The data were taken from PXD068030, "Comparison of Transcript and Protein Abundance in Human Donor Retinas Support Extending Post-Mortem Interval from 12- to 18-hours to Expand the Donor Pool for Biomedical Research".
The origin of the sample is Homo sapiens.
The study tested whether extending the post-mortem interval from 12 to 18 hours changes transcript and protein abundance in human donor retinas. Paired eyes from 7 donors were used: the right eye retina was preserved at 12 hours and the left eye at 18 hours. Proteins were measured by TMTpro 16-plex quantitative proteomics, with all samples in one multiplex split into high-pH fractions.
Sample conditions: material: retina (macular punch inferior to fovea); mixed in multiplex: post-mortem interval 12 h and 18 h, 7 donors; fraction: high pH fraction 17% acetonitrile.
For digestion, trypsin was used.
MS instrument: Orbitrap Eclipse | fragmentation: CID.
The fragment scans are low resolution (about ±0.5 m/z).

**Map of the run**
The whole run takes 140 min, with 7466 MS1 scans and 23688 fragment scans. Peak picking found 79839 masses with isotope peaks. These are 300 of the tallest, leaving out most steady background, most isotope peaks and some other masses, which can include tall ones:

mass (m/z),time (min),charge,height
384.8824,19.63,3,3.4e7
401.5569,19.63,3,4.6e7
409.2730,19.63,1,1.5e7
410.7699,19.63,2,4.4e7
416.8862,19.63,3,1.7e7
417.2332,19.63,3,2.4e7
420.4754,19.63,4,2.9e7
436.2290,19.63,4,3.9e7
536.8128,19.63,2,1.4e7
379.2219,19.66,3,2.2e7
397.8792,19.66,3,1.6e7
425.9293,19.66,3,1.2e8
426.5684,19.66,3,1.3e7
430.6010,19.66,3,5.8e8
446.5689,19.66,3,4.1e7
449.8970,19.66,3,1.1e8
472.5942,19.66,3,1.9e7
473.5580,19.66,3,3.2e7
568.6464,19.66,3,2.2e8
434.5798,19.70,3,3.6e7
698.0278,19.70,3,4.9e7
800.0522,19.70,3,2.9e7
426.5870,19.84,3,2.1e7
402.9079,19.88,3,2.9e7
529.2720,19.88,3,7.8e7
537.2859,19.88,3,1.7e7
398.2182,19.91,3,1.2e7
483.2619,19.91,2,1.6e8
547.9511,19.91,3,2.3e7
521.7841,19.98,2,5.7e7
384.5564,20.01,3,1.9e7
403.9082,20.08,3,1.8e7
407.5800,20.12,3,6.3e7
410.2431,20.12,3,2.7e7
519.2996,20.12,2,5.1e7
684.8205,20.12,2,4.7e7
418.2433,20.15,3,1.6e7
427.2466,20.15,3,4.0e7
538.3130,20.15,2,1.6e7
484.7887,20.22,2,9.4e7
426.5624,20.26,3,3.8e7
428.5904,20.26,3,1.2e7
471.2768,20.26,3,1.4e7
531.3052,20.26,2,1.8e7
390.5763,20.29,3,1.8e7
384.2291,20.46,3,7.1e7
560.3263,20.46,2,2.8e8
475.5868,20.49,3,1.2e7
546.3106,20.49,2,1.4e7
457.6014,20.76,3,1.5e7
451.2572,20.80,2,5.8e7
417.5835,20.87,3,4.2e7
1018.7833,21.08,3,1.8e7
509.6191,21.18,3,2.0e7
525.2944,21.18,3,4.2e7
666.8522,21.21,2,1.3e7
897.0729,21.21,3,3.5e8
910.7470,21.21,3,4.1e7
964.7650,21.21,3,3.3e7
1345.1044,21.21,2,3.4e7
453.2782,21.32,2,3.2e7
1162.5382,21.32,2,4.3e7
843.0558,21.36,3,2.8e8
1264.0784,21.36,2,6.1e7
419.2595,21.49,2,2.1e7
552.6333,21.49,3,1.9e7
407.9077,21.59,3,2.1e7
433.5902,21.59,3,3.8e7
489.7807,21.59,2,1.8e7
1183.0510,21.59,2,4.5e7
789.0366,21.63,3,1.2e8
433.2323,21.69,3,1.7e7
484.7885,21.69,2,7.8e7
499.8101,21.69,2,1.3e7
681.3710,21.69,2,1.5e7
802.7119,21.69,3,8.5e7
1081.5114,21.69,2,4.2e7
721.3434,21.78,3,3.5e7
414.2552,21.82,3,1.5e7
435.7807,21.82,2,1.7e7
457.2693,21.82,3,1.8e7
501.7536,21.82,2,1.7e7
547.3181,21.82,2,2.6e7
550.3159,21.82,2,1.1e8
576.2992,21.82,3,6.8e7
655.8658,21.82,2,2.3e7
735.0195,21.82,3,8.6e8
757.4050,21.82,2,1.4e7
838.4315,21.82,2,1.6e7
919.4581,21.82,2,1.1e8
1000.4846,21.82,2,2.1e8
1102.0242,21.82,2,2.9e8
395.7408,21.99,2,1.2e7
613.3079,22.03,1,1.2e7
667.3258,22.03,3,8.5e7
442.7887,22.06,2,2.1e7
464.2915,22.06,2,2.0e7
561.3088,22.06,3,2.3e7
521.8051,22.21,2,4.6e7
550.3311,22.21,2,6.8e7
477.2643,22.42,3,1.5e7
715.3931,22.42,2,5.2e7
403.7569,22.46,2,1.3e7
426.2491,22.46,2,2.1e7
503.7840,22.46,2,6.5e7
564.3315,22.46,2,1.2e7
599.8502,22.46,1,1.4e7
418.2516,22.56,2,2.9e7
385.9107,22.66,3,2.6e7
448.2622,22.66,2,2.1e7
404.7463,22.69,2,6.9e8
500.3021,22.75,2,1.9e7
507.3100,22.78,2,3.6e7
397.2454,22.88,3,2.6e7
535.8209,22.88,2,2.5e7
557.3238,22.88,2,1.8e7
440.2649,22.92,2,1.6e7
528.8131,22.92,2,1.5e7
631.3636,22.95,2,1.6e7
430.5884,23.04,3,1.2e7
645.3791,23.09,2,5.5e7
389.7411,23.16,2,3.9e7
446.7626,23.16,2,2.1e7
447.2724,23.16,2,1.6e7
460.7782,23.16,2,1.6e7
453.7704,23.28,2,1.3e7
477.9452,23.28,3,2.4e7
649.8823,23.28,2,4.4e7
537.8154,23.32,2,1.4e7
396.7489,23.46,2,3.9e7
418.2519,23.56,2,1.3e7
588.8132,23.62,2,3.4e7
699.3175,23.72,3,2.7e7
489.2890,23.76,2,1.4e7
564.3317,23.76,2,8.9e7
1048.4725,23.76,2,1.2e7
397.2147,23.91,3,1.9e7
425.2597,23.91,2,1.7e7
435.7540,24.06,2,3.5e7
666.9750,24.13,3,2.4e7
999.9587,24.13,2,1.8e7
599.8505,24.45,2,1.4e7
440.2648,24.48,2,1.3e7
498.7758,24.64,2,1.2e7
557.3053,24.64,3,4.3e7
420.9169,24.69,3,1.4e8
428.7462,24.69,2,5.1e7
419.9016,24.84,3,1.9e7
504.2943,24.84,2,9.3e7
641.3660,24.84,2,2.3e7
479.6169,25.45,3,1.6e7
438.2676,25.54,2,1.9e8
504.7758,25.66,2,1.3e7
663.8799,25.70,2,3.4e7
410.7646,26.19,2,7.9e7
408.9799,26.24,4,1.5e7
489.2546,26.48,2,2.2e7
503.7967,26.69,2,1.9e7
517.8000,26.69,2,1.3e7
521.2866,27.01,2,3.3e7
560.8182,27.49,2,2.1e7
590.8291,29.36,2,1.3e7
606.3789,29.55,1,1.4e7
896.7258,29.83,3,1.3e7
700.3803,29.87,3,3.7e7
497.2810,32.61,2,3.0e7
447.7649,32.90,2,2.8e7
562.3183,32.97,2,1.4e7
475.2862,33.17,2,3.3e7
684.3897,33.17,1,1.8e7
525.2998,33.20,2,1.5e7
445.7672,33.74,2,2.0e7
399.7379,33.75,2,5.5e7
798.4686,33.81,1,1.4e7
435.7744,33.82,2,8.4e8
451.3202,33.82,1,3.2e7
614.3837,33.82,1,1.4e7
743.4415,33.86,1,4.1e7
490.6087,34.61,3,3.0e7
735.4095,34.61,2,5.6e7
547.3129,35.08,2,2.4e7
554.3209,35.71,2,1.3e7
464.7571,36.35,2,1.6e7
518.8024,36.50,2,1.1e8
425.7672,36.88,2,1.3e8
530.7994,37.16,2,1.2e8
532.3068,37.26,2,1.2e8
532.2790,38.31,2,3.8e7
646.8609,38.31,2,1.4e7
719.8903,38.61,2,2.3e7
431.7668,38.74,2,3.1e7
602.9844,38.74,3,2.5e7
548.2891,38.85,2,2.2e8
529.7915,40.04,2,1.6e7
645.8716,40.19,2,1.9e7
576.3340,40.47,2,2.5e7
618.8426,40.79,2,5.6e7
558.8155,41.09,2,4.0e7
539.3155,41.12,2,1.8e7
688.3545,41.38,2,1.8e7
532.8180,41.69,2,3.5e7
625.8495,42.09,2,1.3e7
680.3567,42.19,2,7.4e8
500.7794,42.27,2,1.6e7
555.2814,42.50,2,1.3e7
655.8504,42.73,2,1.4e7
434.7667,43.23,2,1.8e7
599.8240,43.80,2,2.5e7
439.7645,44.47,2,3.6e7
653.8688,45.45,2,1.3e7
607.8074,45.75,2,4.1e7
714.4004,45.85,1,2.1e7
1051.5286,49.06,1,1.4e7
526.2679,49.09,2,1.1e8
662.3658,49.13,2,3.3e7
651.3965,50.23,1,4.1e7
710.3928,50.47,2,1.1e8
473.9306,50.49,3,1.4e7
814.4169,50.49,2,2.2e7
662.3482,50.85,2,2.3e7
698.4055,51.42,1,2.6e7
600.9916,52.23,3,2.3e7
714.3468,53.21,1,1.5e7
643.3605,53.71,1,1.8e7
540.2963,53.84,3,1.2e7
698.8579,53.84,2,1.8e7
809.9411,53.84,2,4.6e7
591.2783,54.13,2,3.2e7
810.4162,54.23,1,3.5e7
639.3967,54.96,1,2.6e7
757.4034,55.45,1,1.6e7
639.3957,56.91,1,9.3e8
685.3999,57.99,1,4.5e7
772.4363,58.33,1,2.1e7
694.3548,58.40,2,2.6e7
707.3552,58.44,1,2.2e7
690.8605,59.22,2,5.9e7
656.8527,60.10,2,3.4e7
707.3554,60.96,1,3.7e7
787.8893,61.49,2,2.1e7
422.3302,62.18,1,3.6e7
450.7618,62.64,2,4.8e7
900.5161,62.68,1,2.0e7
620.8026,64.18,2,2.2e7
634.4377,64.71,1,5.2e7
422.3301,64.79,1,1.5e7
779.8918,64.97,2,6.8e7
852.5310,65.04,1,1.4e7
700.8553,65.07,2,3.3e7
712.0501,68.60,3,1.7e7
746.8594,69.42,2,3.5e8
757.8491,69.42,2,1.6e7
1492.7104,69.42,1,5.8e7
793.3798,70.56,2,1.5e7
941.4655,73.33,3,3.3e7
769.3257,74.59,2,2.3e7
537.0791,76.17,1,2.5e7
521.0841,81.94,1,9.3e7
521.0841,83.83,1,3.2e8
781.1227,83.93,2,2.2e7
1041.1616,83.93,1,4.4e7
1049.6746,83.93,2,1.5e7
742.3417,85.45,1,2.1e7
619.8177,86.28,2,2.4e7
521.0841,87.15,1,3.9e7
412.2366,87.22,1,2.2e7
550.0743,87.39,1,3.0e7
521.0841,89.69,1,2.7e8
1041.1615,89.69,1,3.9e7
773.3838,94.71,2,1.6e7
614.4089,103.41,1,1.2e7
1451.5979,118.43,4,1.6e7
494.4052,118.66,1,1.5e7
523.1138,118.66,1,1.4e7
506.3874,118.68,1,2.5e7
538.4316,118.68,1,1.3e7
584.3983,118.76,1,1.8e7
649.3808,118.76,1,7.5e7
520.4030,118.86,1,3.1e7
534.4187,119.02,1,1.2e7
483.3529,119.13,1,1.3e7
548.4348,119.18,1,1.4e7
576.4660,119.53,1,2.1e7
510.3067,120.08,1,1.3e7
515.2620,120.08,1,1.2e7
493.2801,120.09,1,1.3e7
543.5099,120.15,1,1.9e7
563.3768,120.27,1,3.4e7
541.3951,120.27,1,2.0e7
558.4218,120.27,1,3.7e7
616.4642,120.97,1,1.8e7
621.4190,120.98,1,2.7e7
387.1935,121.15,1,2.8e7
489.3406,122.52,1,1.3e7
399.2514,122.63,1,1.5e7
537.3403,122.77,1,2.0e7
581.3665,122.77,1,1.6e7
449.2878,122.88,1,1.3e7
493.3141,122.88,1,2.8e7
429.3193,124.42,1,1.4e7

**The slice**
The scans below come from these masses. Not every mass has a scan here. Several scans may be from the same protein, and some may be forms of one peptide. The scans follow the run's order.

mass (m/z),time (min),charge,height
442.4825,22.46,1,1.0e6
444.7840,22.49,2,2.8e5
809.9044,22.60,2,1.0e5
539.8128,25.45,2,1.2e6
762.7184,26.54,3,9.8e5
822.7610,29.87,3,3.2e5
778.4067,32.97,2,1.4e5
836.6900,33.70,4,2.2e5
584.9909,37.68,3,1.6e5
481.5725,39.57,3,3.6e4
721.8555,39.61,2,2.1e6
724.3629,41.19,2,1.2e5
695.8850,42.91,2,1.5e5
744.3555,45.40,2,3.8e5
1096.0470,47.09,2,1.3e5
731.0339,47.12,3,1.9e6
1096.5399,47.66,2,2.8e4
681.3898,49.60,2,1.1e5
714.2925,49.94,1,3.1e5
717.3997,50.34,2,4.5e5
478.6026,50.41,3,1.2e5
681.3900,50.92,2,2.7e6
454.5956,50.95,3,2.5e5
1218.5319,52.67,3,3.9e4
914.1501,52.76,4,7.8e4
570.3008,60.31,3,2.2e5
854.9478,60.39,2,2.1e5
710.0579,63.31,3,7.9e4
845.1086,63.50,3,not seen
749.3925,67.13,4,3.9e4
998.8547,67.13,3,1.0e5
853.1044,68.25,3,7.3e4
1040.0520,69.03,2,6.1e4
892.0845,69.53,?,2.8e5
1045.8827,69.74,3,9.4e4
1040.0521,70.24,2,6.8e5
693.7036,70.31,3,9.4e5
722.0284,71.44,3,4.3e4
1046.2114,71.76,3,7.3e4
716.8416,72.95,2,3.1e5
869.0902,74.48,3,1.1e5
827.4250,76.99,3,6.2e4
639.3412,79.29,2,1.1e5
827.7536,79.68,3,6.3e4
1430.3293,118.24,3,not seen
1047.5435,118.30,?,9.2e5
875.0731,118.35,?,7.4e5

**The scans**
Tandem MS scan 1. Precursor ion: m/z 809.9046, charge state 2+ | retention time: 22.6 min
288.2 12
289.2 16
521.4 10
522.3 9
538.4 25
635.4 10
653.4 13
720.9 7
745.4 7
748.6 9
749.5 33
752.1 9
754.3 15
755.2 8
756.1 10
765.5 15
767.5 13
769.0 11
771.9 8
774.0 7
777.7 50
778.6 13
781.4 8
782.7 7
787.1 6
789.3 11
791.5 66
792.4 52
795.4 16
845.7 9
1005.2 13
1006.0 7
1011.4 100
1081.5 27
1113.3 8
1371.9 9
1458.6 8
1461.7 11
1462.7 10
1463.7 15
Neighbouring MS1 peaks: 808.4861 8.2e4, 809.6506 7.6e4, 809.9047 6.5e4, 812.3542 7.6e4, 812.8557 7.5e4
Best candidate: (tmtpro)-GEC(cam)GSGGGDSK(tmtpro) (0.90)
Ion assignments:
* 521.4 = y2-NH3
* 538.4 = y2
* 635.4 = y3-H2O
* 653.4 = y3
* 767.5 = y5
* 795.4 = b5
* 1081.5 = b9

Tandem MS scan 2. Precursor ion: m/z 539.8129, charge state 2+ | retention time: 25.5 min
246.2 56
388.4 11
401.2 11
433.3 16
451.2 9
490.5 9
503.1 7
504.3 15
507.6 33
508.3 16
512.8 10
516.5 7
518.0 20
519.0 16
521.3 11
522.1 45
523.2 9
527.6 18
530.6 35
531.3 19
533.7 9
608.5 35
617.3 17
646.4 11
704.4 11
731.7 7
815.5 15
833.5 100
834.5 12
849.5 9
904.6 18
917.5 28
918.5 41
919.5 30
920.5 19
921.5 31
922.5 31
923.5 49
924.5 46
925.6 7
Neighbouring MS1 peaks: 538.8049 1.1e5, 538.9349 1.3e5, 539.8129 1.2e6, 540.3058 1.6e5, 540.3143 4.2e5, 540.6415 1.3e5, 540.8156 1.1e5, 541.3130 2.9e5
Best candidate: (tmtpro)-QALSEAR (0.98)
Ion assignments:
* 246.2 = y2
* 433.3 = b1
* 504.3 = b2
* 530.6 = precursor-H2O²⁺
* 617.3 = b3
* 646.4 = y6
* 704.4 = b4
* 815.5 = b5-H2O
* 833.5 = b5
* 834.5 = b5 iso1
* 904.6 = b6

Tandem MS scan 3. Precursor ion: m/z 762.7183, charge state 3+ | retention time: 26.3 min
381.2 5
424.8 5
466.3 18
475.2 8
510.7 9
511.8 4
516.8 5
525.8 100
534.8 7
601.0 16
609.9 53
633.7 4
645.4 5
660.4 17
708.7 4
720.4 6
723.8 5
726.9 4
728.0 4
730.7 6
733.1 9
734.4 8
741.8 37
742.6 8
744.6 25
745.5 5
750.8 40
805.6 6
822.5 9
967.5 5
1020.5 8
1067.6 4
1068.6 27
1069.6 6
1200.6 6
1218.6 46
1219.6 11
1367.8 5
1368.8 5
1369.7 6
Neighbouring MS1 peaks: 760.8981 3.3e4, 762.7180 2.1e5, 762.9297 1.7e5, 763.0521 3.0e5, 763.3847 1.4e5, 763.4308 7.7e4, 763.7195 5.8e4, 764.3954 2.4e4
Best candidate: (tmtpro)-GGASTTSTTPTPTPSSTSTSR (0.60)
Ion assignments:
* 510.7 = y10²⁺
* 601.0 = y12-H2O²⁺
* 609.9 = y12²⁺
* 633.7 = b11²⁺
* 660.4 = y13²⁺ or b5-H2O
* 733.1 = b13²⁺
* 822.5 = y8
* 967.5 = b8
* 1020.5 = y10
* 1068.6 = b9
* 1069.6 = b9 iso1
* 1200.6 = y12-H2O
* 1218.6 = y12
* 1219.6 = y12 iso1

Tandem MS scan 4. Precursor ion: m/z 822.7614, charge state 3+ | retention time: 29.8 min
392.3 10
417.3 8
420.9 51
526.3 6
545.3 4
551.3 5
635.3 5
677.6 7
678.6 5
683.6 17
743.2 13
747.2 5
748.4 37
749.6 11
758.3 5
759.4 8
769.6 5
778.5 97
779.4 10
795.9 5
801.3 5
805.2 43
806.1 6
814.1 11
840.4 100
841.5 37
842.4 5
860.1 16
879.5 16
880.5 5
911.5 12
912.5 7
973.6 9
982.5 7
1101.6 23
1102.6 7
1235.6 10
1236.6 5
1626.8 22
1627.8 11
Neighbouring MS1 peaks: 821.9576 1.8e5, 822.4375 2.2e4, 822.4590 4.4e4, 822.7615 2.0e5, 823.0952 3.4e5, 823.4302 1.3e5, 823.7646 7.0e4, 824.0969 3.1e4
Best candidate: (tmtpro)-SPTSAPQQPASQAAPPTQGQGR (0.99)
Ion assignments:
* 392.3 = b1
* 417.3 = y4
* 420.9 = y8²⁺
* 545.3 = y5
* 551.3 = b8²⁺
* 683.6 = y14²⁺
* 743.2 = b12²⁺ or y7
* 747.2 = y15²⁺
* 748.4 = b5
* 769.6 = b13-H2O²⁺
* 778.5 = b13²⁺
* 805.2 = b14-H2O²⁺
* 814.1 = b14²⁺
* 840.4 = y8
* 841.5 = y8 iso1
* 860.1 = y17²⁺
* 911.5 = y9
* 912.5 = y9 iso1
* 973.6 = b7
* 982.5 = y10
* 1101.6 = b8
* 1102.6 = b8 iso1
* 1626.8 = b14
* 1627.8 = b14 iso1

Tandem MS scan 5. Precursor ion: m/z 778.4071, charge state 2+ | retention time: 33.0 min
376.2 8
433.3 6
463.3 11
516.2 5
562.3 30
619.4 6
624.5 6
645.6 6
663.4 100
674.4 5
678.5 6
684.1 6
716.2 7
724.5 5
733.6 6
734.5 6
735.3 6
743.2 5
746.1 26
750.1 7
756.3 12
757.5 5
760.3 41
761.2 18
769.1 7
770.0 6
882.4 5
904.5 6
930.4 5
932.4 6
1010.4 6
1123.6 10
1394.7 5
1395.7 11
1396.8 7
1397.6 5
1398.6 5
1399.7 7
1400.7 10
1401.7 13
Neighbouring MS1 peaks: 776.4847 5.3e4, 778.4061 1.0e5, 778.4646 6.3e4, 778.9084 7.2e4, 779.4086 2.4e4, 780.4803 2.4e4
Best candidate: (tmtpro)-QLQEEQASYR (0.90)
Ion assignments:
* 433.3 = b1
* 562.3 = y9²⁺
* 624.5 = y5
* 674.4 = b3
* 882.4 = y7
* 904.5 = a5
* 932.4 = b5
* 1010.4 = y8
* 1123.6 = y9

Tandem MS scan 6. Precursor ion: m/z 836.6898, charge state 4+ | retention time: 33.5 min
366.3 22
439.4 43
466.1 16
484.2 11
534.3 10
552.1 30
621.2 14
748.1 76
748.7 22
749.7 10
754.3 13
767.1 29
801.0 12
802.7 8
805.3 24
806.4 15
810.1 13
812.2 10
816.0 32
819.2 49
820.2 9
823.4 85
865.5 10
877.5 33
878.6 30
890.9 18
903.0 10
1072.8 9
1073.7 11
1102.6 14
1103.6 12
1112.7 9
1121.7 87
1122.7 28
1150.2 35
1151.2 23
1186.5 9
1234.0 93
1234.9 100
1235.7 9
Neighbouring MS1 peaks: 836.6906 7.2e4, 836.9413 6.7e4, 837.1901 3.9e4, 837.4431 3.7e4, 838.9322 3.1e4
Best candidate: (tmtpro)-QTSQQPAGPPAQ(deam)QRPPPQGGPPQPGPGPQR (0.15); alternatively (tmtpro)-QTSQQPAGPPAQQRPPPQGGPPQPGPGPQR at M+1 (0.15); alternatively (tmtpro)-QTSQQPAGPPAQQRPPPQGGPPQPGPGPQ(deam)R (0.10); alternatively (tmtpro)-QTSQQPAGPPAQQ(deam)RPPPQGGPPQPGPGPQR (0.10)
Ion assignments, assuming the first:
* 439.4 = y4-H2O or b5²⁺
* 534.3 = b2
* 621.2 = b3
* 748.1 = y22³⁺
* 767.1 = y23³⁺
* 823.4 = y25³⁺
* 877.5 = b5
* 890.9 = b14²⁺
* 1102.6 = b8
* 1121.7 = y22²⁺
* 1150.2 = y23²⁺
* 1234.0 = y25²⁺

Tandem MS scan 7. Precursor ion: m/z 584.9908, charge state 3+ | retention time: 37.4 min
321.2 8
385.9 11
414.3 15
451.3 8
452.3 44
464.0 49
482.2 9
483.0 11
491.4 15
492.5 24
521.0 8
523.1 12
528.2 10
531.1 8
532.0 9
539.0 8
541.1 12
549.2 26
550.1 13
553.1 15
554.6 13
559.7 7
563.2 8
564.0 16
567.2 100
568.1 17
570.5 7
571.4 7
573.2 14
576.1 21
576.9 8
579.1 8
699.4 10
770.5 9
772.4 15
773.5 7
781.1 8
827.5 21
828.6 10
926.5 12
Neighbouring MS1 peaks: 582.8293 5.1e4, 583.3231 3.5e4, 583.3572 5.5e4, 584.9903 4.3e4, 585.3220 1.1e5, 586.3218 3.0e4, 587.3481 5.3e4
Best candidate: (tmtpro)-APPEAGPGPSAQTIR (0.85)
Ion assignments:
* 464.0 = y9²⁺
* 491.4 = b8²⁺
* 492.5 = y10²⁺
* 528.2 = y11²⁺
* 570.5 = b3
* 571.4 = y5-NH3
* 579.1 = precursor-H2O³⁺
* 699.4 = b4
* 770.5 = b5
* 772.4 = y7
* 773.5 = y7 iso1
* 781.1 = b14-H2O²⁺
* 827.5 = b6
* 828.6 = b6 iso1
* 926.5 = y9

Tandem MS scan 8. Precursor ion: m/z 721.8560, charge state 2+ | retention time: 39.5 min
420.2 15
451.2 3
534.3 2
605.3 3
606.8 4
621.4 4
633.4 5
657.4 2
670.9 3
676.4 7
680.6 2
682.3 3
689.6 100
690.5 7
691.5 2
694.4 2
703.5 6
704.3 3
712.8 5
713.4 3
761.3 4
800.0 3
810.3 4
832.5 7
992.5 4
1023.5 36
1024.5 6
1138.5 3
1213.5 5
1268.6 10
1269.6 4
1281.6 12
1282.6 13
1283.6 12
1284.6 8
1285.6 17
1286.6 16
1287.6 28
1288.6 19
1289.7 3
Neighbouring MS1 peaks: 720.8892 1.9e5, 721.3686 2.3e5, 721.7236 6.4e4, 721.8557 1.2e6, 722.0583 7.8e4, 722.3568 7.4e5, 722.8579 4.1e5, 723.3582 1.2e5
Best candidate: (tmtpro)-DGGVQAC(cam)FER (0.99)
Ion assignments:
* 420.2 = b1
* 451.2 = y3
* 534.3 = b3
* 605.3 = a4
* 633.4 = b4
* 682.3 = y5
* 761.3 = b5
* 810.3 = y6
* 832.5 = b6
* 992.5 = b7
* 1023.5 = y9
* 1024.5 = y9 iso1
* 1268.6 = b9
* 1269.6 = b9 iso1

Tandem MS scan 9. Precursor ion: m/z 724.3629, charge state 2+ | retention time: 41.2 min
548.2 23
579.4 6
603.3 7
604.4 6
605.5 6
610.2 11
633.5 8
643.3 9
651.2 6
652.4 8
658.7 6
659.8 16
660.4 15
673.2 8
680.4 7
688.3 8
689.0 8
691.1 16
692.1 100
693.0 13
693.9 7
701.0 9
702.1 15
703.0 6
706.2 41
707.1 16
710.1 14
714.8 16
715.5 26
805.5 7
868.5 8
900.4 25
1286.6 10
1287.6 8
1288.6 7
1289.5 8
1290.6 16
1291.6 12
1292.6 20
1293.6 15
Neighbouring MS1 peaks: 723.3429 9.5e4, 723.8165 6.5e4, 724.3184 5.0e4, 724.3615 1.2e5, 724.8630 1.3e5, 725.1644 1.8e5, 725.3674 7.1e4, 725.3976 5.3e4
Best candidate: no reliable match

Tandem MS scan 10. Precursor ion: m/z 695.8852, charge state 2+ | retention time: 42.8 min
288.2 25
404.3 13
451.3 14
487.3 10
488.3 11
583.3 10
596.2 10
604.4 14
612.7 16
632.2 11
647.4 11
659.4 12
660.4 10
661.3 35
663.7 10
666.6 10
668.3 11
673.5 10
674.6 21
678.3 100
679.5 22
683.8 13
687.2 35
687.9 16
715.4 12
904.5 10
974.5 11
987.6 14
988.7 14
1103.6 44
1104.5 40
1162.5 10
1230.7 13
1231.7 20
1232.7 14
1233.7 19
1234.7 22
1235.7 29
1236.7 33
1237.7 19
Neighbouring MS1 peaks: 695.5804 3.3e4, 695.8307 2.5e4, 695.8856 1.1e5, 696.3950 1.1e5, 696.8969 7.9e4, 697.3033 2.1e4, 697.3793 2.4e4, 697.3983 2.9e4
Best candidate: (tmtpro)-VAEQAANDLR (0.99)
Ion assignments:
* 288.2 = y2
* 404.3 = b1
* 604.4 = b3
* 659.4 = y6
* 687.2 = precursor-H2O²⁺
* 715.4 = b4-NH3
* 987.6 = y9
* 1103.6 = b8

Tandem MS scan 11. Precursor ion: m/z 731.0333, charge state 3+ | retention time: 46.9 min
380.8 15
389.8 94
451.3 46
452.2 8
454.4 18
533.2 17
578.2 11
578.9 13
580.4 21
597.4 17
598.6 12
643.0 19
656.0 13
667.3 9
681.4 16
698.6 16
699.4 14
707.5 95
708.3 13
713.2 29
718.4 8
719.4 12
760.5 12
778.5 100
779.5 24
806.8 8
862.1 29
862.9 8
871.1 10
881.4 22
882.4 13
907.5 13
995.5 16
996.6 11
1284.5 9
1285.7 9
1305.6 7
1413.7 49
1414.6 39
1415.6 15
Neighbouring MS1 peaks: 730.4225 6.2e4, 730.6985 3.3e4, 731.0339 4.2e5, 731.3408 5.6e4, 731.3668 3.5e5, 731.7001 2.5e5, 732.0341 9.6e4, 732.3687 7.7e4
Best candidate: (tmtpro)-DINAYNC(cam)EEPTEK(tmtpro) (0.99)
Ion assignments:
* 389.8 = y4²⁺
* 451.3 = y1
* 452.2 = y1 iso1
* 454.4 = y5²⁺
* 533.2 = b2
* 578.2 = b7²⁺
* 580.4 = y2
* 643.0 = b8²⁺
* 656.0 = y8²⁺
* 681.4 = y3
* 707.5 = b9²⁺
* 718.4 = b4
* 760.5 = y4-H2O
* 778.5 = y4
* 779.5 = y4 iso1
* 806.8 = b11²⁺
* 862.1 = b12-H2O²⁺
* 871.1 = b12²⁺
* 881.4 = b5
* 882.4 = b5 iso1
* 907.5 = y5
* 995.5 = b6
* 996.6 = b6 iso1
* 1284.5 = b8
* 1413.7 = b9
* 1414.6 = b9 iso1

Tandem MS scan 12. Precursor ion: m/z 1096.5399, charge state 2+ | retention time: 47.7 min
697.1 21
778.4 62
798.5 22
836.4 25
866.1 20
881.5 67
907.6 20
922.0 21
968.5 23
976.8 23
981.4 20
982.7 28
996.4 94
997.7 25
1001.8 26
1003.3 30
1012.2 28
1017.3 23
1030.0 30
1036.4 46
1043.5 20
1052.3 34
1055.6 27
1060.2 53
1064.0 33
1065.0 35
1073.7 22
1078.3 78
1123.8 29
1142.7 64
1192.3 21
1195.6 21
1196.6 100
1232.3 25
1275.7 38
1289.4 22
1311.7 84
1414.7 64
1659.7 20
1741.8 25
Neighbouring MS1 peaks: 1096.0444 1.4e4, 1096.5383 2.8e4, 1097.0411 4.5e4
Against scan 11, the neutral mass is about 0.99 Da heavier. Shared peaks include that scan's b5, y4 and y5.
Best candidate: (tmtpro)-DINAYN(deam)C(cam)EEPTEK(tmtpro) (0.99)
Ion assignments:
* 778.4 = y4
* 881.5 = b5
* 907.6 = y5
* 996.4 = b6
* 1196.6 = y7
* 1311.7 = y8
* 1414.7 = b9
* 1659.7 = y11
* 1741.8 = b12

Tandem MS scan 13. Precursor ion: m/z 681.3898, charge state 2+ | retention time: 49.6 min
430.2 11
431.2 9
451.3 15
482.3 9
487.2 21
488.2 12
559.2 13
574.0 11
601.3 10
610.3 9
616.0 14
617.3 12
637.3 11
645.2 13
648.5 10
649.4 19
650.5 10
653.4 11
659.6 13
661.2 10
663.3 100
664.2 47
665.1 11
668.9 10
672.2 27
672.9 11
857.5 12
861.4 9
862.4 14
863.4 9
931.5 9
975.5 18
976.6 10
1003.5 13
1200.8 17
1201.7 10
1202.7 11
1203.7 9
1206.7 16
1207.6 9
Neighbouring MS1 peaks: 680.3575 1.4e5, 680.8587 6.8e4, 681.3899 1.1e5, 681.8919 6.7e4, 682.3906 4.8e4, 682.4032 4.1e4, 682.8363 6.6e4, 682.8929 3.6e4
Best candidate: (tmtpro)-AQGLEAELAR (0.80)
Ion assignments:
* 487.2 = b2-NH3
* 559.2 = y5
* 857.5 = b6-NH3
* 1003.5 = b7

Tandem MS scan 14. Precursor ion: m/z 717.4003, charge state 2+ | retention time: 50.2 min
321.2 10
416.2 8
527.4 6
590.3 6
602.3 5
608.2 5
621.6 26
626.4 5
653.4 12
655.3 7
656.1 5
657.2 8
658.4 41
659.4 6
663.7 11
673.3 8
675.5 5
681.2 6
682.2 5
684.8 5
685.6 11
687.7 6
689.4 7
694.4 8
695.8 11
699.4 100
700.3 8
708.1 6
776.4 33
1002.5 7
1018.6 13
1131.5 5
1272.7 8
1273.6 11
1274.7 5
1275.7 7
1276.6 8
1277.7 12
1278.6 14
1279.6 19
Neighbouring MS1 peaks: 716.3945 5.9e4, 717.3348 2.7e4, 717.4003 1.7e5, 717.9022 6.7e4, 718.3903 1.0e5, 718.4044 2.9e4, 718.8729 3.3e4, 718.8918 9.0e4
Best candidate: (tmtpro)-GEVADLELQR (0.90)
Ion assignments:
* 416.2 = y3
* 527.4 = y4-H2O
* 590.3 = b3
* 658.4 = y5
* 659.4 = y5 iso1
* 776.4 = b5
* 1018.6 = b7
* 1131.5 = b8

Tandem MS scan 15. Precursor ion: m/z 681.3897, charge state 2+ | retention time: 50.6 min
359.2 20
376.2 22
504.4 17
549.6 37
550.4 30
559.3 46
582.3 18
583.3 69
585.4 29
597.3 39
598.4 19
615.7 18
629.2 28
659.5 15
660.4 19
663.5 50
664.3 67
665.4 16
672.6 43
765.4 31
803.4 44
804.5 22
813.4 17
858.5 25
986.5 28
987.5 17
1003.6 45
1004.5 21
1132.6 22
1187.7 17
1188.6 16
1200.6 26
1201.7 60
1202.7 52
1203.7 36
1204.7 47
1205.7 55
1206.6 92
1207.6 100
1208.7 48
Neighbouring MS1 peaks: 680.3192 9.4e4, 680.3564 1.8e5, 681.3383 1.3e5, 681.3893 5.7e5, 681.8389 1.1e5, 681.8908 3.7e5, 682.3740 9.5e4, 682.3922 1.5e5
Best candidate: (tmtpro)-AQGLEAELAR (0.99)
Ion assignments:
* 359.2 = y3
* 376.2 = b1
* 504.4 = b2
* 559.3 = y5
* 672.6 = precursor-H2O²⁺
* 803.4 = b5
* 804.5 = b5 iso1
* 858.5 = y8
* 986.5 = y9
* 987.5 = y9 iso1
* 1003.6 = b7
* 1004.5 = b7 iso1
* 1187.7 = b9
* 1188.6 = b9 iso1

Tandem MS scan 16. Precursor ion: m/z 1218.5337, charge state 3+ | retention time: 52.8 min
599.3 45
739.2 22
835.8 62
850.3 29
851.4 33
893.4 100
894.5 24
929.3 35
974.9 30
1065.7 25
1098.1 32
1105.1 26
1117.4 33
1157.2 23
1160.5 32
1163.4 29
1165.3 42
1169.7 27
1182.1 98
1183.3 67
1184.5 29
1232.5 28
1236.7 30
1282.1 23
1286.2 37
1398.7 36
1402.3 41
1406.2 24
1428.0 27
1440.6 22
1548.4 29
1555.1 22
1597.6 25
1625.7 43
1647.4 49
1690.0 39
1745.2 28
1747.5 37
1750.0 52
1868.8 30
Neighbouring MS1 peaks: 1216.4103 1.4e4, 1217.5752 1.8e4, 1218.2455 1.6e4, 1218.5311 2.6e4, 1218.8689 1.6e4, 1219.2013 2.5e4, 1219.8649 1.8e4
Best candidate: (tmtpro)-DK(tmtpro)DDDGGEDDDANC(cam)NLIC(cam)GDEYGPETR (0.90)
Ion assignments:
* 599.3 = b5²⁺
* 835.8 = b10²⁺
* 851.4 = y7
* 893.4 = b11²⁺
* 929.3 = b12²⁺
* 1065.7 = b14²⁺ or b4-NH3
* 1163.4 = y20-NH3²⁺ or y20-H2O²⁺
* 1286.2 = y23²⁺
* 1402.3 = b20²⁺
* 1440.6 = b8
* 1548.4 = b22²⁺
* 1690.0 = b25²⁺
* 1868.8 = y16

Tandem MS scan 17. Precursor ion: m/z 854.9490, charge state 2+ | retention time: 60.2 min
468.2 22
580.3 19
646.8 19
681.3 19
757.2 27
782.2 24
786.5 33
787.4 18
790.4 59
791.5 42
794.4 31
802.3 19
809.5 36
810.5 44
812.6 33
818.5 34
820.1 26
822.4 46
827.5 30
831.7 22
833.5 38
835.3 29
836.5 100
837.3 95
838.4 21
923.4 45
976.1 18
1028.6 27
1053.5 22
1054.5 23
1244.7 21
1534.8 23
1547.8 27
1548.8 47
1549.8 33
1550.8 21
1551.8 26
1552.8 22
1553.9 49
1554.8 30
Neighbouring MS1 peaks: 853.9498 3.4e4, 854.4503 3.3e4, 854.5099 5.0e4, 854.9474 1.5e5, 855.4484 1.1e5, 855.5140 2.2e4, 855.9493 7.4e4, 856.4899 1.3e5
Best candidate: (tmtpro)-C(cam)SELEQQLLER (0.90)
Ion assignments:
* 681.3 = b3
* 786.5 = y6
* 787.4 = y6 iso1
* 794.4 = b4
* 923.4 = b5
* 1028.6 = y8
* 1244.7 = y10
* 1534.8 = b10

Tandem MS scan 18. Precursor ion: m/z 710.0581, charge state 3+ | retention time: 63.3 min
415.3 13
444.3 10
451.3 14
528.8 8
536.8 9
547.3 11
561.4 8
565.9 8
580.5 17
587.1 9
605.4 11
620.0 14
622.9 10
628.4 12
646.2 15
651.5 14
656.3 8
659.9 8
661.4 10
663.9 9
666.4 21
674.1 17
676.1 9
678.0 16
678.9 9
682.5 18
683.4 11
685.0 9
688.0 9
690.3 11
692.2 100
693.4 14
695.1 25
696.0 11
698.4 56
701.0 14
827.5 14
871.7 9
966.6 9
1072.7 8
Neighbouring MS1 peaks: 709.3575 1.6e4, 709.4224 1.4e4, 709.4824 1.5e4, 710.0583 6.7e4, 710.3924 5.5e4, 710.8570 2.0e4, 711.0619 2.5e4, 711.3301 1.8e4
Best candidate: (tmtpro)-LEPGELETQEPR(cit)GLVR (0.40)
Ion assignments:
* 444.3 = y4
* 528.8 = y9²⁺
* 547.3 = b2
* 651.5 = b9²⁺
* 698.4 = y6
* 827.5 = y7
* 871.7 = b13²⁺
* 1072.7 = b7

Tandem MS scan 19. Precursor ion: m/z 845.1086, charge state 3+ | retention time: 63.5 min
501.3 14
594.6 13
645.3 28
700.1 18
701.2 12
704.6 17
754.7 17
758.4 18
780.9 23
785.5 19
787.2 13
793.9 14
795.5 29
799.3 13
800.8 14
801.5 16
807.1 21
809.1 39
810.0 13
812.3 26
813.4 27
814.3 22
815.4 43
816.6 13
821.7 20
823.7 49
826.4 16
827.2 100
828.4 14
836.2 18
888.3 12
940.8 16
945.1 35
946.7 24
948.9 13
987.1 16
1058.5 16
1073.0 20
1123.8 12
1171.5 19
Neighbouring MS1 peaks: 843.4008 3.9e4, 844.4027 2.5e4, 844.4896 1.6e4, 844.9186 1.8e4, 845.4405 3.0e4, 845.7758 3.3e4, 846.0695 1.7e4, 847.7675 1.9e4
Best candidate: (tmtpro)-LQEQAALETEDGEGLQQTLR (0.90)
Ion assignments:
* 501.3 = y9²⁺
* 645.3 = y5
* 758.4 = y6
* 785.5 = b4-H2O
* 795.5 = b12²⁺
* 815.4 = y7
* 816.6 = y7 iso1
* 888.3 = b14²⁺
* 945.1 = b15²⁺
* 1058.5 = b7 or y19²⁺
* 1073.0 = b17²⁺
* 1123.8 = b18²⁺

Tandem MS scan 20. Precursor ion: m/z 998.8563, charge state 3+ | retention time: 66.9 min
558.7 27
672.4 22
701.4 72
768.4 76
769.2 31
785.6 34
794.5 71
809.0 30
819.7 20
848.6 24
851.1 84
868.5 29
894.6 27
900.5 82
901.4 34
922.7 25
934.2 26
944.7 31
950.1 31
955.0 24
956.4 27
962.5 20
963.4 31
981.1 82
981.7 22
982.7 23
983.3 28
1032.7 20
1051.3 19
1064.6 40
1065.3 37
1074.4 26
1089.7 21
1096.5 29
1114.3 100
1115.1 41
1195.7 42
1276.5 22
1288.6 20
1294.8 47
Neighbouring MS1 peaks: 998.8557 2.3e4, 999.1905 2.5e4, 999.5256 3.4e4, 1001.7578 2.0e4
Best candidate: (tmtpro)-DRPQEADGIDSVIVVDNVPQVGPDR (0.99)
Ion assignments:
* 558.7 = b7²⁺
* 701.4 = b10²⁺
* 768.4 = y7
* 769.2 = y7 iso1
* 785.6 = b12-H2O²⁺
* 794.5 = b12²⁺
* 851.1 = b13²⁺
* 900.5 = b14²⁺
* 950.1 = b15²⁺
* 981.7 = y9
* 1064.6 = b17²⁺
* 1096.5 = y10
* 1114.3 = b18²⁺
* 1195.7 = y11
* 1288.6 = y24²⁺
* 1294.8 = y12

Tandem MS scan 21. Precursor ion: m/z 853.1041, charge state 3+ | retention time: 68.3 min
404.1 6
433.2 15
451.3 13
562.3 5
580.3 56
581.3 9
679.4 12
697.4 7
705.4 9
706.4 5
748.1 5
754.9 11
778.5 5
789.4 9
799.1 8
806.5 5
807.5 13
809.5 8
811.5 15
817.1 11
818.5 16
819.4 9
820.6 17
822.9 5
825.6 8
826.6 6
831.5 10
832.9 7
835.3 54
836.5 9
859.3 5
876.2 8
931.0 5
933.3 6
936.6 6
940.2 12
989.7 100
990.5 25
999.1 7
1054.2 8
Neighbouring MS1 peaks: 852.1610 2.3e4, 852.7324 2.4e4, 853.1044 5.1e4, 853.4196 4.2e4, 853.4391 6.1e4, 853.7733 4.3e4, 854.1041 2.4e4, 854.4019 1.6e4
Best candidate: (tmtpro)-SLAELGDC(cam)NEDLEQVEK(tmtpro) (0.99)
Ion assignments:
* 433.2 = y1-H2O
* 451.3 = y1
* 562.3 = y2-H2O
* 580.3 = y2
* 581.3 = y2 iso1
* 679.4 = y3
* 697.4 = b10²⁺
* 705.4 = b4
* 706.4 = b4 iso1
* 754.9 = b11²⁺
* 807.5 = y4
* 811.5 = b12²⁺
* 818.5 = b5
* 819.4 = b5 iso1
* 832.9 = y11-H2O²⁺
* 876.2 = b13²⁺
* 931.0 = b14-H2O²⁺
* 936.6 = y5
* 940.2 = b14²⁺
* 989.7 = b15²⁺
* 1054.2 = b16²⁺

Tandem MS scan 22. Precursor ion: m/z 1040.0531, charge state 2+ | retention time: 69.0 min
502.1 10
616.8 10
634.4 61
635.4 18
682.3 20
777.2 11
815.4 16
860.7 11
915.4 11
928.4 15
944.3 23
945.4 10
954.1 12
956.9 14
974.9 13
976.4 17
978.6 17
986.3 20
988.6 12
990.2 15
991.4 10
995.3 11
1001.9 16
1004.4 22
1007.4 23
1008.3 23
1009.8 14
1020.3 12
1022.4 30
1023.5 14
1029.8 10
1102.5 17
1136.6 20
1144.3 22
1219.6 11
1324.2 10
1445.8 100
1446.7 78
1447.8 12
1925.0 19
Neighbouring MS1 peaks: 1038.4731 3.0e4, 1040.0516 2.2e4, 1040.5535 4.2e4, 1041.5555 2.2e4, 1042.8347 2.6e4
Best candidate: (tmtpro)-ITDPEYLPSEQDVLR (0.90)
Ion assignments:
* 502.1 = y4
* 634.4 = b3
* 635.4 = b3 iso1
* 860.7 = b5
* 1136.6 = b7
* 1219.6 = y10
* 1445.8 = y12
* 1446.7 = y12 iso1

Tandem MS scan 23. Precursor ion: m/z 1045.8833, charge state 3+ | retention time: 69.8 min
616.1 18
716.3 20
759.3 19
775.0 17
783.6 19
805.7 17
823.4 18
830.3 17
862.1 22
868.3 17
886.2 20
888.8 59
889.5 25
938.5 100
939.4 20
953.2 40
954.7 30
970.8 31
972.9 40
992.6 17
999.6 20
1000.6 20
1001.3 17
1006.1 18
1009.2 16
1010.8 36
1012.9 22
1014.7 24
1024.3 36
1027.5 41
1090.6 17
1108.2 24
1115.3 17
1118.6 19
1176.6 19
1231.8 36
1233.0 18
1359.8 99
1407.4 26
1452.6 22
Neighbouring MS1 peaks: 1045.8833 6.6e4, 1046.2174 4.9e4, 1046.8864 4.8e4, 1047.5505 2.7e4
Best candidate: (tmtpro)-TQDGVALEIQPLNSQEGIDNEEK(tmtpro) (0.90)
Ion assignments:
* 775.0 = y11-H2O²⁺
* 823.4 = y4
* 886.2 = b14²⁺
* 888.8 = y13²⁺
* 938.5 = y5
* 939.4 = y5 iso1
* 953.2 = y14²⁺
* 1000.6 = y15-H2O²⁺
* 1014.7 = b16²⁺
* 1118.6 = b8
* 1231.8 = b9
* 1233.0 = b9 iso1
* 1359.8 = b10
* 1452.6 = y10

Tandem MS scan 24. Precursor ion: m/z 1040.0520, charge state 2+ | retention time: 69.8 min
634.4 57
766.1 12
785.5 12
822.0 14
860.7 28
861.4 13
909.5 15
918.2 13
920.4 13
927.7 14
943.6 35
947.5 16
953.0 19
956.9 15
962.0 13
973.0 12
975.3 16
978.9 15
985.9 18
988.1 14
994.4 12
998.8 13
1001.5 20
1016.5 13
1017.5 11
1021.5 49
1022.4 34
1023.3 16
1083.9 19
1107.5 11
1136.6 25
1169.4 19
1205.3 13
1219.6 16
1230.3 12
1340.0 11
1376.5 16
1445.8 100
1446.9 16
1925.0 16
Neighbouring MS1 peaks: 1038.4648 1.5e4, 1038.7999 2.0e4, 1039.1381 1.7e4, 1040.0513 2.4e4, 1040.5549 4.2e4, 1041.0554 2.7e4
Same precursor as scan 22. The peaks in common include that scan's b3, b7, y10 and y12.
Best candidate: (tmtpro)-ITDPEYLPSEQDVLR (0.90)
Ion assignments:
* 634.4 = b3
* 943.6 = y8
* 1136.6 = b7
* 1219.6 = y10
* 1445.8 = y12
* 1446.9 = y12 iso1

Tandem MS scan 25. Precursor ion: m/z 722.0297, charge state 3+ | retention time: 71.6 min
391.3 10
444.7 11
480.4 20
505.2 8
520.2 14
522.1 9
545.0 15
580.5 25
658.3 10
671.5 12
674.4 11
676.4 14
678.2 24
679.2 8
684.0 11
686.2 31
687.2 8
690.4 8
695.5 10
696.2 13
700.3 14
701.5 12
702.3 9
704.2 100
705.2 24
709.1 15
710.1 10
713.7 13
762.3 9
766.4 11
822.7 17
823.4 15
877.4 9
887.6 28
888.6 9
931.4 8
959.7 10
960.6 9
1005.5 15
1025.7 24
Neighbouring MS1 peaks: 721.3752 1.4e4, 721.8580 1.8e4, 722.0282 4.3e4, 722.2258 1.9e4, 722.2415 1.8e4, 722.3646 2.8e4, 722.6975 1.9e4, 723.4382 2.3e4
Best candidate: (tmtpro)-EAQAALAEAQEDLESER (0.99)
Ion assignments:
* 391.3 = y3
* 505.2 = b2
* 520.2 = y4
* 545.0 = b8²⁺
* 580.5 = b9²⁺
* 686.2 = b4-H2O or y12-H2O²⁺
* 695.5 = y12²⁺
* 704.2 = b4
* 705.2 = b4 iso1
* 709.1 = b11²⁺
* 766.4 = y14²⁺ or b12²⁺
* 877.4 = y7
* 887.6 = b14²⁺
* 959.7 = b7
* 1005.5 = y8

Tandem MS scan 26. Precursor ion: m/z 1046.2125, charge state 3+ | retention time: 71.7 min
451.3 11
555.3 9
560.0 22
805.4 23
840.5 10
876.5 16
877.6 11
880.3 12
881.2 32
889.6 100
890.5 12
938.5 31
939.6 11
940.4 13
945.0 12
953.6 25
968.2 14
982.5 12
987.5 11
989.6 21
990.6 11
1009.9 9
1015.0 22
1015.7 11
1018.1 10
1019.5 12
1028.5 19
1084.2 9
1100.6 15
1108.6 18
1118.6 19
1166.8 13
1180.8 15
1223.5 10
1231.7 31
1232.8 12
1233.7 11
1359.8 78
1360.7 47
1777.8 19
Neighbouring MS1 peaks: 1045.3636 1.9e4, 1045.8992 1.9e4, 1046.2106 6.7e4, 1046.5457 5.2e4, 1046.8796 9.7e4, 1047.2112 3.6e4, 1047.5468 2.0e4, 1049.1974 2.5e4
Compared with scan 23, the neutral mass is about 0.99 Da heavier. Shared peaks include that scan's b8, b9, b10, b16²⁺, y5 and y14²⁺.
Best candidate: (tmtpro)-TQDGVALEIQPLN(deam)SQEGIDNEEK(tmtpro) (0.70); alternatively (tmtpro)-TQDGVALEIQPLNSQ(deam)EGIDNEEK(tmtpro) (0.10)
The doubt is over which residue is modified.
Ion assignments, assuming the first:
* 451.3 = y1
* 560.0 = b8²⁺
* 805.4 = b5
* 876.5 = b6
* 877.6 = b6 iso1
* 889.6 = y13²⁺
* 938.5 = y5
* 939.6 = y5 iso1
* 953.6 = y14²⁺
* 989.6 = b7
* 990.6 = b7 iso1
* 1009.9 = y15²⁺
* 1015.0 = b16²⁺
* 1108.6 = y7
* 1118.6 = b8
* 1166.8 = y18²⁺
* 1231.7 = b9
* 1232.8 = b9 iso1
* 1359.8 = b10
* 1360.7 = b10 iso1
* 1777.8 = y13

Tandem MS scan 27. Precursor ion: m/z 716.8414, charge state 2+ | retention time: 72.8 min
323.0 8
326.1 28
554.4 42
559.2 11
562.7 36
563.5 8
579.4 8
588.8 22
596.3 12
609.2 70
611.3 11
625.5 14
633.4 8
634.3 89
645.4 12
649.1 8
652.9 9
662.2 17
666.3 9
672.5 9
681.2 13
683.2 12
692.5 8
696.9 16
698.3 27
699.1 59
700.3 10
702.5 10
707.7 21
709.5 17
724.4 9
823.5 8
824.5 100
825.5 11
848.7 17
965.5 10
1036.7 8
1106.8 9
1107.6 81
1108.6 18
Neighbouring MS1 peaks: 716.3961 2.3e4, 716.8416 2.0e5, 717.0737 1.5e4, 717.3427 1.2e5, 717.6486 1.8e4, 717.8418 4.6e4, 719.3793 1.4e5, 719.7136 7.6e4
Best candidate: (tmtpro)-YQIDPDAC(cam)F (0.99)
Ion assignments:
* 326.1 = y2
* 579.4 = b2-NH3
* 596.3 = b2
* 609.2 = y5
* 692.5 = b3-NH3
* 707.7 = precursor-H2O²⁺
* 709.5 = b3
* 724.4 = y6
* 824.5 = b4
* 825.5 = b4 iso1
* 965.5 = y8
* 1036.7 = b6
* 1107.6 = b7
* 1108.6 = b7 iso1

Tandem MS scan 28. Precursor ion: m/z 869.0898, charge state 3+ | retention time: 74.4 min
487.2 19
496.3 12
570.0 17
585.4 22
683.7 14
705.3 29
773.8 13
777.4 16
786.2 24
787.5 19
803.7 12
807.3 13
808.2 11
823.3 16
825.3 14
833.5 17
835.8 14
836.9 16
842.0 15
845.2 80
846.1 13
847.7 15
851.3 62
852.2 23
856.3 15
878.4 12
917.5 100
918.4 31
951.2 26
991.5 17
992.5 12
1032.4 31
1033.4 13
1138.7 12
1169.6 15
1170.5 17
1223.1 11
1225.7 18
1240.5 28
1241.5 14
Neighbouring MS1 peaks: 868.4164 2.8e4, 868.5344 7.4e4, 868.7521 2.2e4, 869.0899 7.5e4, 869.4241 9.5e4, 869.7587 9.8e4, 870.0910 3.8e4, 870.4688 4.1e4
Best candidate: (tmtpro)-DVEETLFQVAHDPDC(cam)GDVVR (0.90)
Ion assignments:
* 585.4 = y10²⁺
* 705.3 = y6
* 777.4 = b4
* 787.5 = b11²⁺
* 845.2 = b12²⁺
* 878.4 = b5
* 917.5 = y8
* 918.4 = y8 iso1
* 951.2 = b14²⁺
* 991.5 = b6
* 992.5 = b6 iso1
* 1032.4 = y9
* 1033.4 = y9 iso1
* 1169.6 = y10
* 1240.5 = y11
* 1241.5 = y11 iso1

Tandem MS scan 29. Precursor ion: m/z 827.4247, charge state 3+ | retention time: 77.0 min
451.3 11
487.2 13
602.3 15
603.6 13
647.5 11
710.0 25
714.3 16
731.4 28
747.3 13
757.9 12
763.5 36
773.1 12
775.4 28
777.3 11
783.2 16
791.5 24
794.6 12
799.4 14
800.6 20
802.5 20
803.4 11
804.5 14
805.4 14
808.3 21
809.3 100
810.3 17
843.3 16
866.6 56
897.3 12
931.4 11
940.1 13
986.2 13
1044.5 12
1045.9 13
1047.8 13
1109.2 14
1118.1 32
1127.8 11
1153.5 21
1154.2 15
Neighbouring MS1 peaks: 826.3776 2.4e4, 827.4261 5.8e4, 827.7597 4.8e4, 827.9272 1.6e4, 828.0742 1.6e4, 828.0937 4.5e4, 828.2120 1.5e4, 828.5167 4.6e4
Best candidate: (tmtpro)-WNTDNTLGTEITVEDQLAR (0.90)
Ion assignments:
* 487.2 = y4
* 602.3 = y5
* 710.0 = b10-H2O²⁺
* 731.4 = y6
* 775.4 = b11²⁺
* 804.5 = b4-NH3
* 866.6 = b13-H2O²⁺
* 931.4 = y8
* 940.1 = b14²⁺
* 1044.5 = y9
* 1109.2 = b17-H2O²⁺
* 1118.1 = b17²⁺
* 1153.5 = b18²⁺

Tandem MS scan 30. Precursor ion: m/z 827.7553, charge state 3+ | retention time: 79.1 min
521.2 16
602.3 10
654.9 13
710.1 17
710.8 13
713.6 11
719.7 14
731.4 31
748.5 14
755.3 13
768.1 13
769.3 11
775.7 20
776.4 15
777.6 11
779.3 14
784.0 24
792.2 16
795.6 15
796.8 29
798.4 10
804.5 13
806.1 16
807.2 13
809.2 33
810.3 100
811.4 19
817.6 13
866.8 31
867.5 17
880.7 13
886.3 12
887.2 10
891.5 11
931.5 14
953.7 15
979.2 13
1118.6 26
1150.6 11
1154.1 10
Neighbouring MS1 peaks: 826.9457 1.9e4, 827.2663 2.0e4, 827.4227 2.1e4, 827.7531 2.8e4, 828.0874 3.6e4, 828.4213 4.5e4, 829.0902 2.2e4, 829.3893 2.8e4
Best candidate: (tmtpro)-WN(deam)TDNTLGTEITVEDQLAR (0.30); alternatively (tmtpro)-WNTDN(deam)TLGTEITVEDQLAR (0.25)
The doubt is over which residue is modified.
Ion assignments, assuming the first:
* 602.3 = y5
* 654.9 = b9²⁺
* 719.7 = b10²⁺
* 731.4 = y6
* 817.6 = b12-H2O²⁺
* 866.8 = b13-H2O²⁺
* 931.5 = y8
* 1118.6 = b17²⁺
* 1150.6 = b7
* 1154.1 = b18²⁺

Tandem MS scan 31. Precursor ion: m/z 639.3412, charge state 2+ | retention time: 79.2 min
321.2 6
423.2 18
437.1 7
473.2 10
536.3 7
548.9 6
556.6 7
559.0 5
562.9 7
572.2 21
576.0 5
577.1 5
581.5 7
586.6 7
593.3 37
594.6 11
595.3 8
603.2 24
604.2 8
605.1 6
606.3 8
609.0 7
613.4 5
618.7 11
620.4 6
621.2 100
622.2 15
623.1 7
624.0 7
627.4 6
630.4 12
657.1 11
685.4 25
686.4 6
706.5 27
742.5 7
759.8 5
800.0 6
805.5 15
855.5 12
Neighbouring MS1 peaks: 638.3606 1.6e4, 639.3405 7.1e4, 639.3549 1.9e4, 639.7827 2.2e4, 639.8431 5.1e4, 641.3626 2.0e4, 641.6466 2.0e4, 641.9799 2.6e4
Best candidate: DDLEVIGLTFR (0.99)
Ion assignments:
* 423.2 = y3
* 473.2 = b4
* 536.3 = y4
* 572.2 = b5
* 593.3 = y5
* 630.4 = precursor-H2O²⁺
* 685.4 = b6
* 686.4 = b6 iso1
* 706.5 = y6
* 742.5 = b7
* 805.5 = y7
* 855.5 = b8

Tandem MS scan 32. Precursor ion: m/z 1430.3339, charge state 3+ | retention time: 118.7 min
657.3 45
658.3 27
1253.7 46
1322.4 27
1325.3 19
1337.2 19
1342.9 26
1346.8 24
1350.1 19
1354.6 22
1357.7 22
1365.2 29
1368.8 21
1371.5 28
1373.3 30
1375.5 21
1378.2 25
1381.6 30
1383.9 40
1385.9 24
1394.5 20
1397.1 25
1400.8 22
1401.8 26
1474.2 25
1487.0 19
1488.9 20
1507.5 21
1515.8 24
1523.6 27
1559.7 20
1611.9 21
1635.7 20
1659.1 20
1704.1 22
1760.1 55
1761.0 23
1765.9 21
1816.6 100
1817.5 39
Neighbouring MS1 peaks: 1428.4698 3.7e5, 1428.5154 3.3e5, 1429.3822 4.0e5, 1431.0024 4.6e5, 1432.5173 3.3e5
Best candidate: (tmtpro)-GGVDTDELDSNVDDWEEETIEFFVTEEIIPLGNQE at M+1 (0.60)
Ion assignments:
* 657.3 = y6
* 1253.7 = b20-H2O²⁺
* 1400.8 = b22²⁺
* 1474.2 = b23²⁺
* 1488.9 = y13
* 1523.6 = b24²⁺
* 1635.7 = y14
* 1760.1 = b28²⁺
* 1816.6 = b29²⁺

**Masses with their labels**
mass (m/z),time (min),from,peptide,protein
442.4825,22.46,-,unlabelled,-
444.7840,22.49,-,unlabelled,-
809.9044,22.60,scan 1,(tmtpro)-GEC(cam)GSGGGDSK(tmtpro),GRIA2 (or a close relative)
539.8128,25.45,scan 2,(tmtpro)-QALSEAR,CROCC (or a close relative)
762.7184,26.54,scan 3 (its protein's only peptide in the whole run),(tmtpro)-GGASTTSTTPTPTPSSTSTSR (uncertain),"NOL4L, if the peptide is right (rests on one peptide)"
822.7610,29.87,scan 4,(tmtpro)-SPTSAPQQPASQAAPPTQGQGR,SYN1
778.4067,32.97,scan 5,(tmtpro)-QLQEEQASYR,CROCC
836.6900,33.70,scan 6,(tmtpro)-QTSQQPAGPPAQ(deam)QRPPPQGGPPQPGPGPQR (only a guess),"SYN1, if the peptide is right"
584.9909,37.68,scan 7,(tmtpro)-APPEAGPGPSAQTIR,ARR3
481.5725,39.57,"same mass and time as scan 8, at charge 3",(tmtpro)-DGGVQAC(cam)FER,GNAT2
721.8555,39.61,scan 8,(tmtpro)-DGGVQAC(cam)FER,GNAT2
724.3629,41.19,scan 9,unlabelled,-
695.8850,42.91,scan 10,(tmtpro)-VAEQAANDLR,MYH14
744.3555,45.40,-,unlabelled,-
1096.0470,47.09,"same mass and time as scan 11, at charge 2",(tmtpro)-DINAYNC(cam)EEPTEK(tmtpro),PRDX6
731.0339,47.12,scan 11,(tmtpro)-DINAYNC(cam)EEPTEK(tmtpro),PRDX6
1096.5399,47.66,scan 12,(tmtpro)-DINAYN(deam)C(cam)EEPTEK(tmtpro),PRDX6
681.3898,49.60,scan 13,(tmtpro)-AQGLEAELAR (uncertain),"CROCC, if the peptide is right"
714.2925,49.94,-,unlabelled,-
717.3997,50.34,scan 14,(tmtpro)-GEVADLELQR,CROCC
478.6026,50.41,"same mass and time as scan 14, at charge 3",(tmtpro)-GEVADLELQR,CROCC
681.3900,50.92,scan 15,(tmtpro)-AQGLEAELAR,CROCC
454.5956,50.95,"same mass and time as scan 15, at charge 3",(tmtpro)-AQGLEAELAR,CROCC
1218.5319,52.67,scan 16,(tmtpro)-DK(tmtpro)DDDGGEDDDANC(cam)NLIC(cam)GDEYGPETR,DHX9
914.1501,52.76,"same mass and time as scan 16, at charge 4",(tmtpro)-DK(tmtpro)DDDGGEDDDANC(cam)NLIC(cam)GDEYGPETR,DHX9
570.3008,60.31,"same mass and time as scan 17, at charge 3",(tmtpro)-C(cam)SELEQQLLER,CROCC
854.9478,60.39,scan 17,(tmtpro)-C(cam)SELEQQLLER,CROCC
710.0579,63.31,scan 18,(tmtpro)-LEPGELETQEPR(cit)GLVR (only a guess),"CROCC, if the peptide is right"
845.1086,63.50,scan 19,(tmtpro)-LQEQAALETEDGEGLQQTLR,CROCC
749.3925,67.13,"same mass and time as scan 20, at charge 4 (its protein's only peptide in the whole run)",(tmtpro)-DRPQEADGIDSVIVVDNVPQVGPDR,EIF3B (rests on one peptide)
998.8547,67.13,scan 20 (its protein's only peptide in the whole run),(tmtpro)-DRPQEADGIDSVIVVDNVPQVGPDR,EIF3B (rests on one peptide)
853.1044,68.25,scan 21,(tmtpro)-SLAELGDC(cam)NEDLEQVEK(tmtpro),SPON1
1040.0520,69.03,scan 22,(tmtpro)-ITDPEYLPSEQDVLR,GNAT2
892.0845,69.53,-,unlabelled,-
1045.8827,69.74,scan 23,(tmtpro)-TQDGVALEIQPLNSQEGIDNEEK(tmtpro),ATP2B4
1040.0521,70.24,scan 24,(tmtpro)-ITDPEYLPSEQDVLR,GNAT2
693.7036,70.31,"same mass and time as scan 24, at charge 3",(tmtpro)-ITDPEYLPSEQDVLR,GNAT2
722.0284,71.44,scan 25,(tmtpro)-EAQAALAEAQEDLESER,MYH14
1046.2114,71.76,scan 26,(tmtpro)-TQDGVALEIQPLN(deam)SQEGIDNEEK(tmtpro) (uncertain),"ATP2B4, if the peptide is right"
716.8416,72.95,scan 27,(tmtpro)-YQIDPDAC(cam)F,VDAC1
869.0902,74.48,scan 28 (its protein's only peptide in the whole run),(tmtpro)-DVEETLFQVAHDPDC(cam)GDVVR,TAMM41 (rests on one peptide)
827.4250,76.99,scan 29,(tmtpro)-WNTDNTLGTEITVEDQLAR,VDAC1
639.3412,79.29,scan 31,DDLEVIGLTFR,ARR3
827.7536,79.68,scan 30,(tmtpro)-WN(deam)TDNTLGTEITVEDQLAR (only a guess),"VDAC1, if the peptide is right"
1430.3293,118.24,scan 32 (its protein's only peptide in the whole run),(tmtpro)-GGVDTDELDSNVDDWEEETIEFFVTEEIIPLGNQE at M+1 (uncertain),"EIF3B, if the peptide is right (rests on one peptide)"
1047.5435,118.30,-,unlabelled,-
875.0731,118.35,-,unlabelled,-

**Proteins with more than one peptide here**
- Scans 2, 5, 14, 15, 17 and 19: 6 peptides of Rootletin (CROCC, Q5TZA2). These scans cover residues 147-156, 187-197, 435-454, 1412-1421, 1775-1781 and 1796-1805 of its 2017 residues. 1 of the peptides could also come from a close relative. Scans 13 and 18 may belong here too.
- Scans 7 and 31: 2 peptides of Arrestin-C (ARR3, P36575). These scans cover residues 62-72 and 171-185 of its 388 residues.
- Scans 8, 22 and 24: 2 peptides of Guanine nucleotide-binding protein G(t) subunit alpha-2 (GNAT2, P19087). These scans cover residues 133-142 and 162-176 of its 354 residues.
- Scans 10 and 25: 2 peptides of Myosin-14 (MYH14, Q7Z406). These scans cover residues 1132-1148 and 1553-1562 of its 1995 residues.
- Scans 27 and 29: 2 peptides of Non-selective voltage-gated ion channel VDAC1 (VDAC1, P21796). These scans cover residues 75-93 and 225-233 of its 283 residues. Scan 30 may belong here too.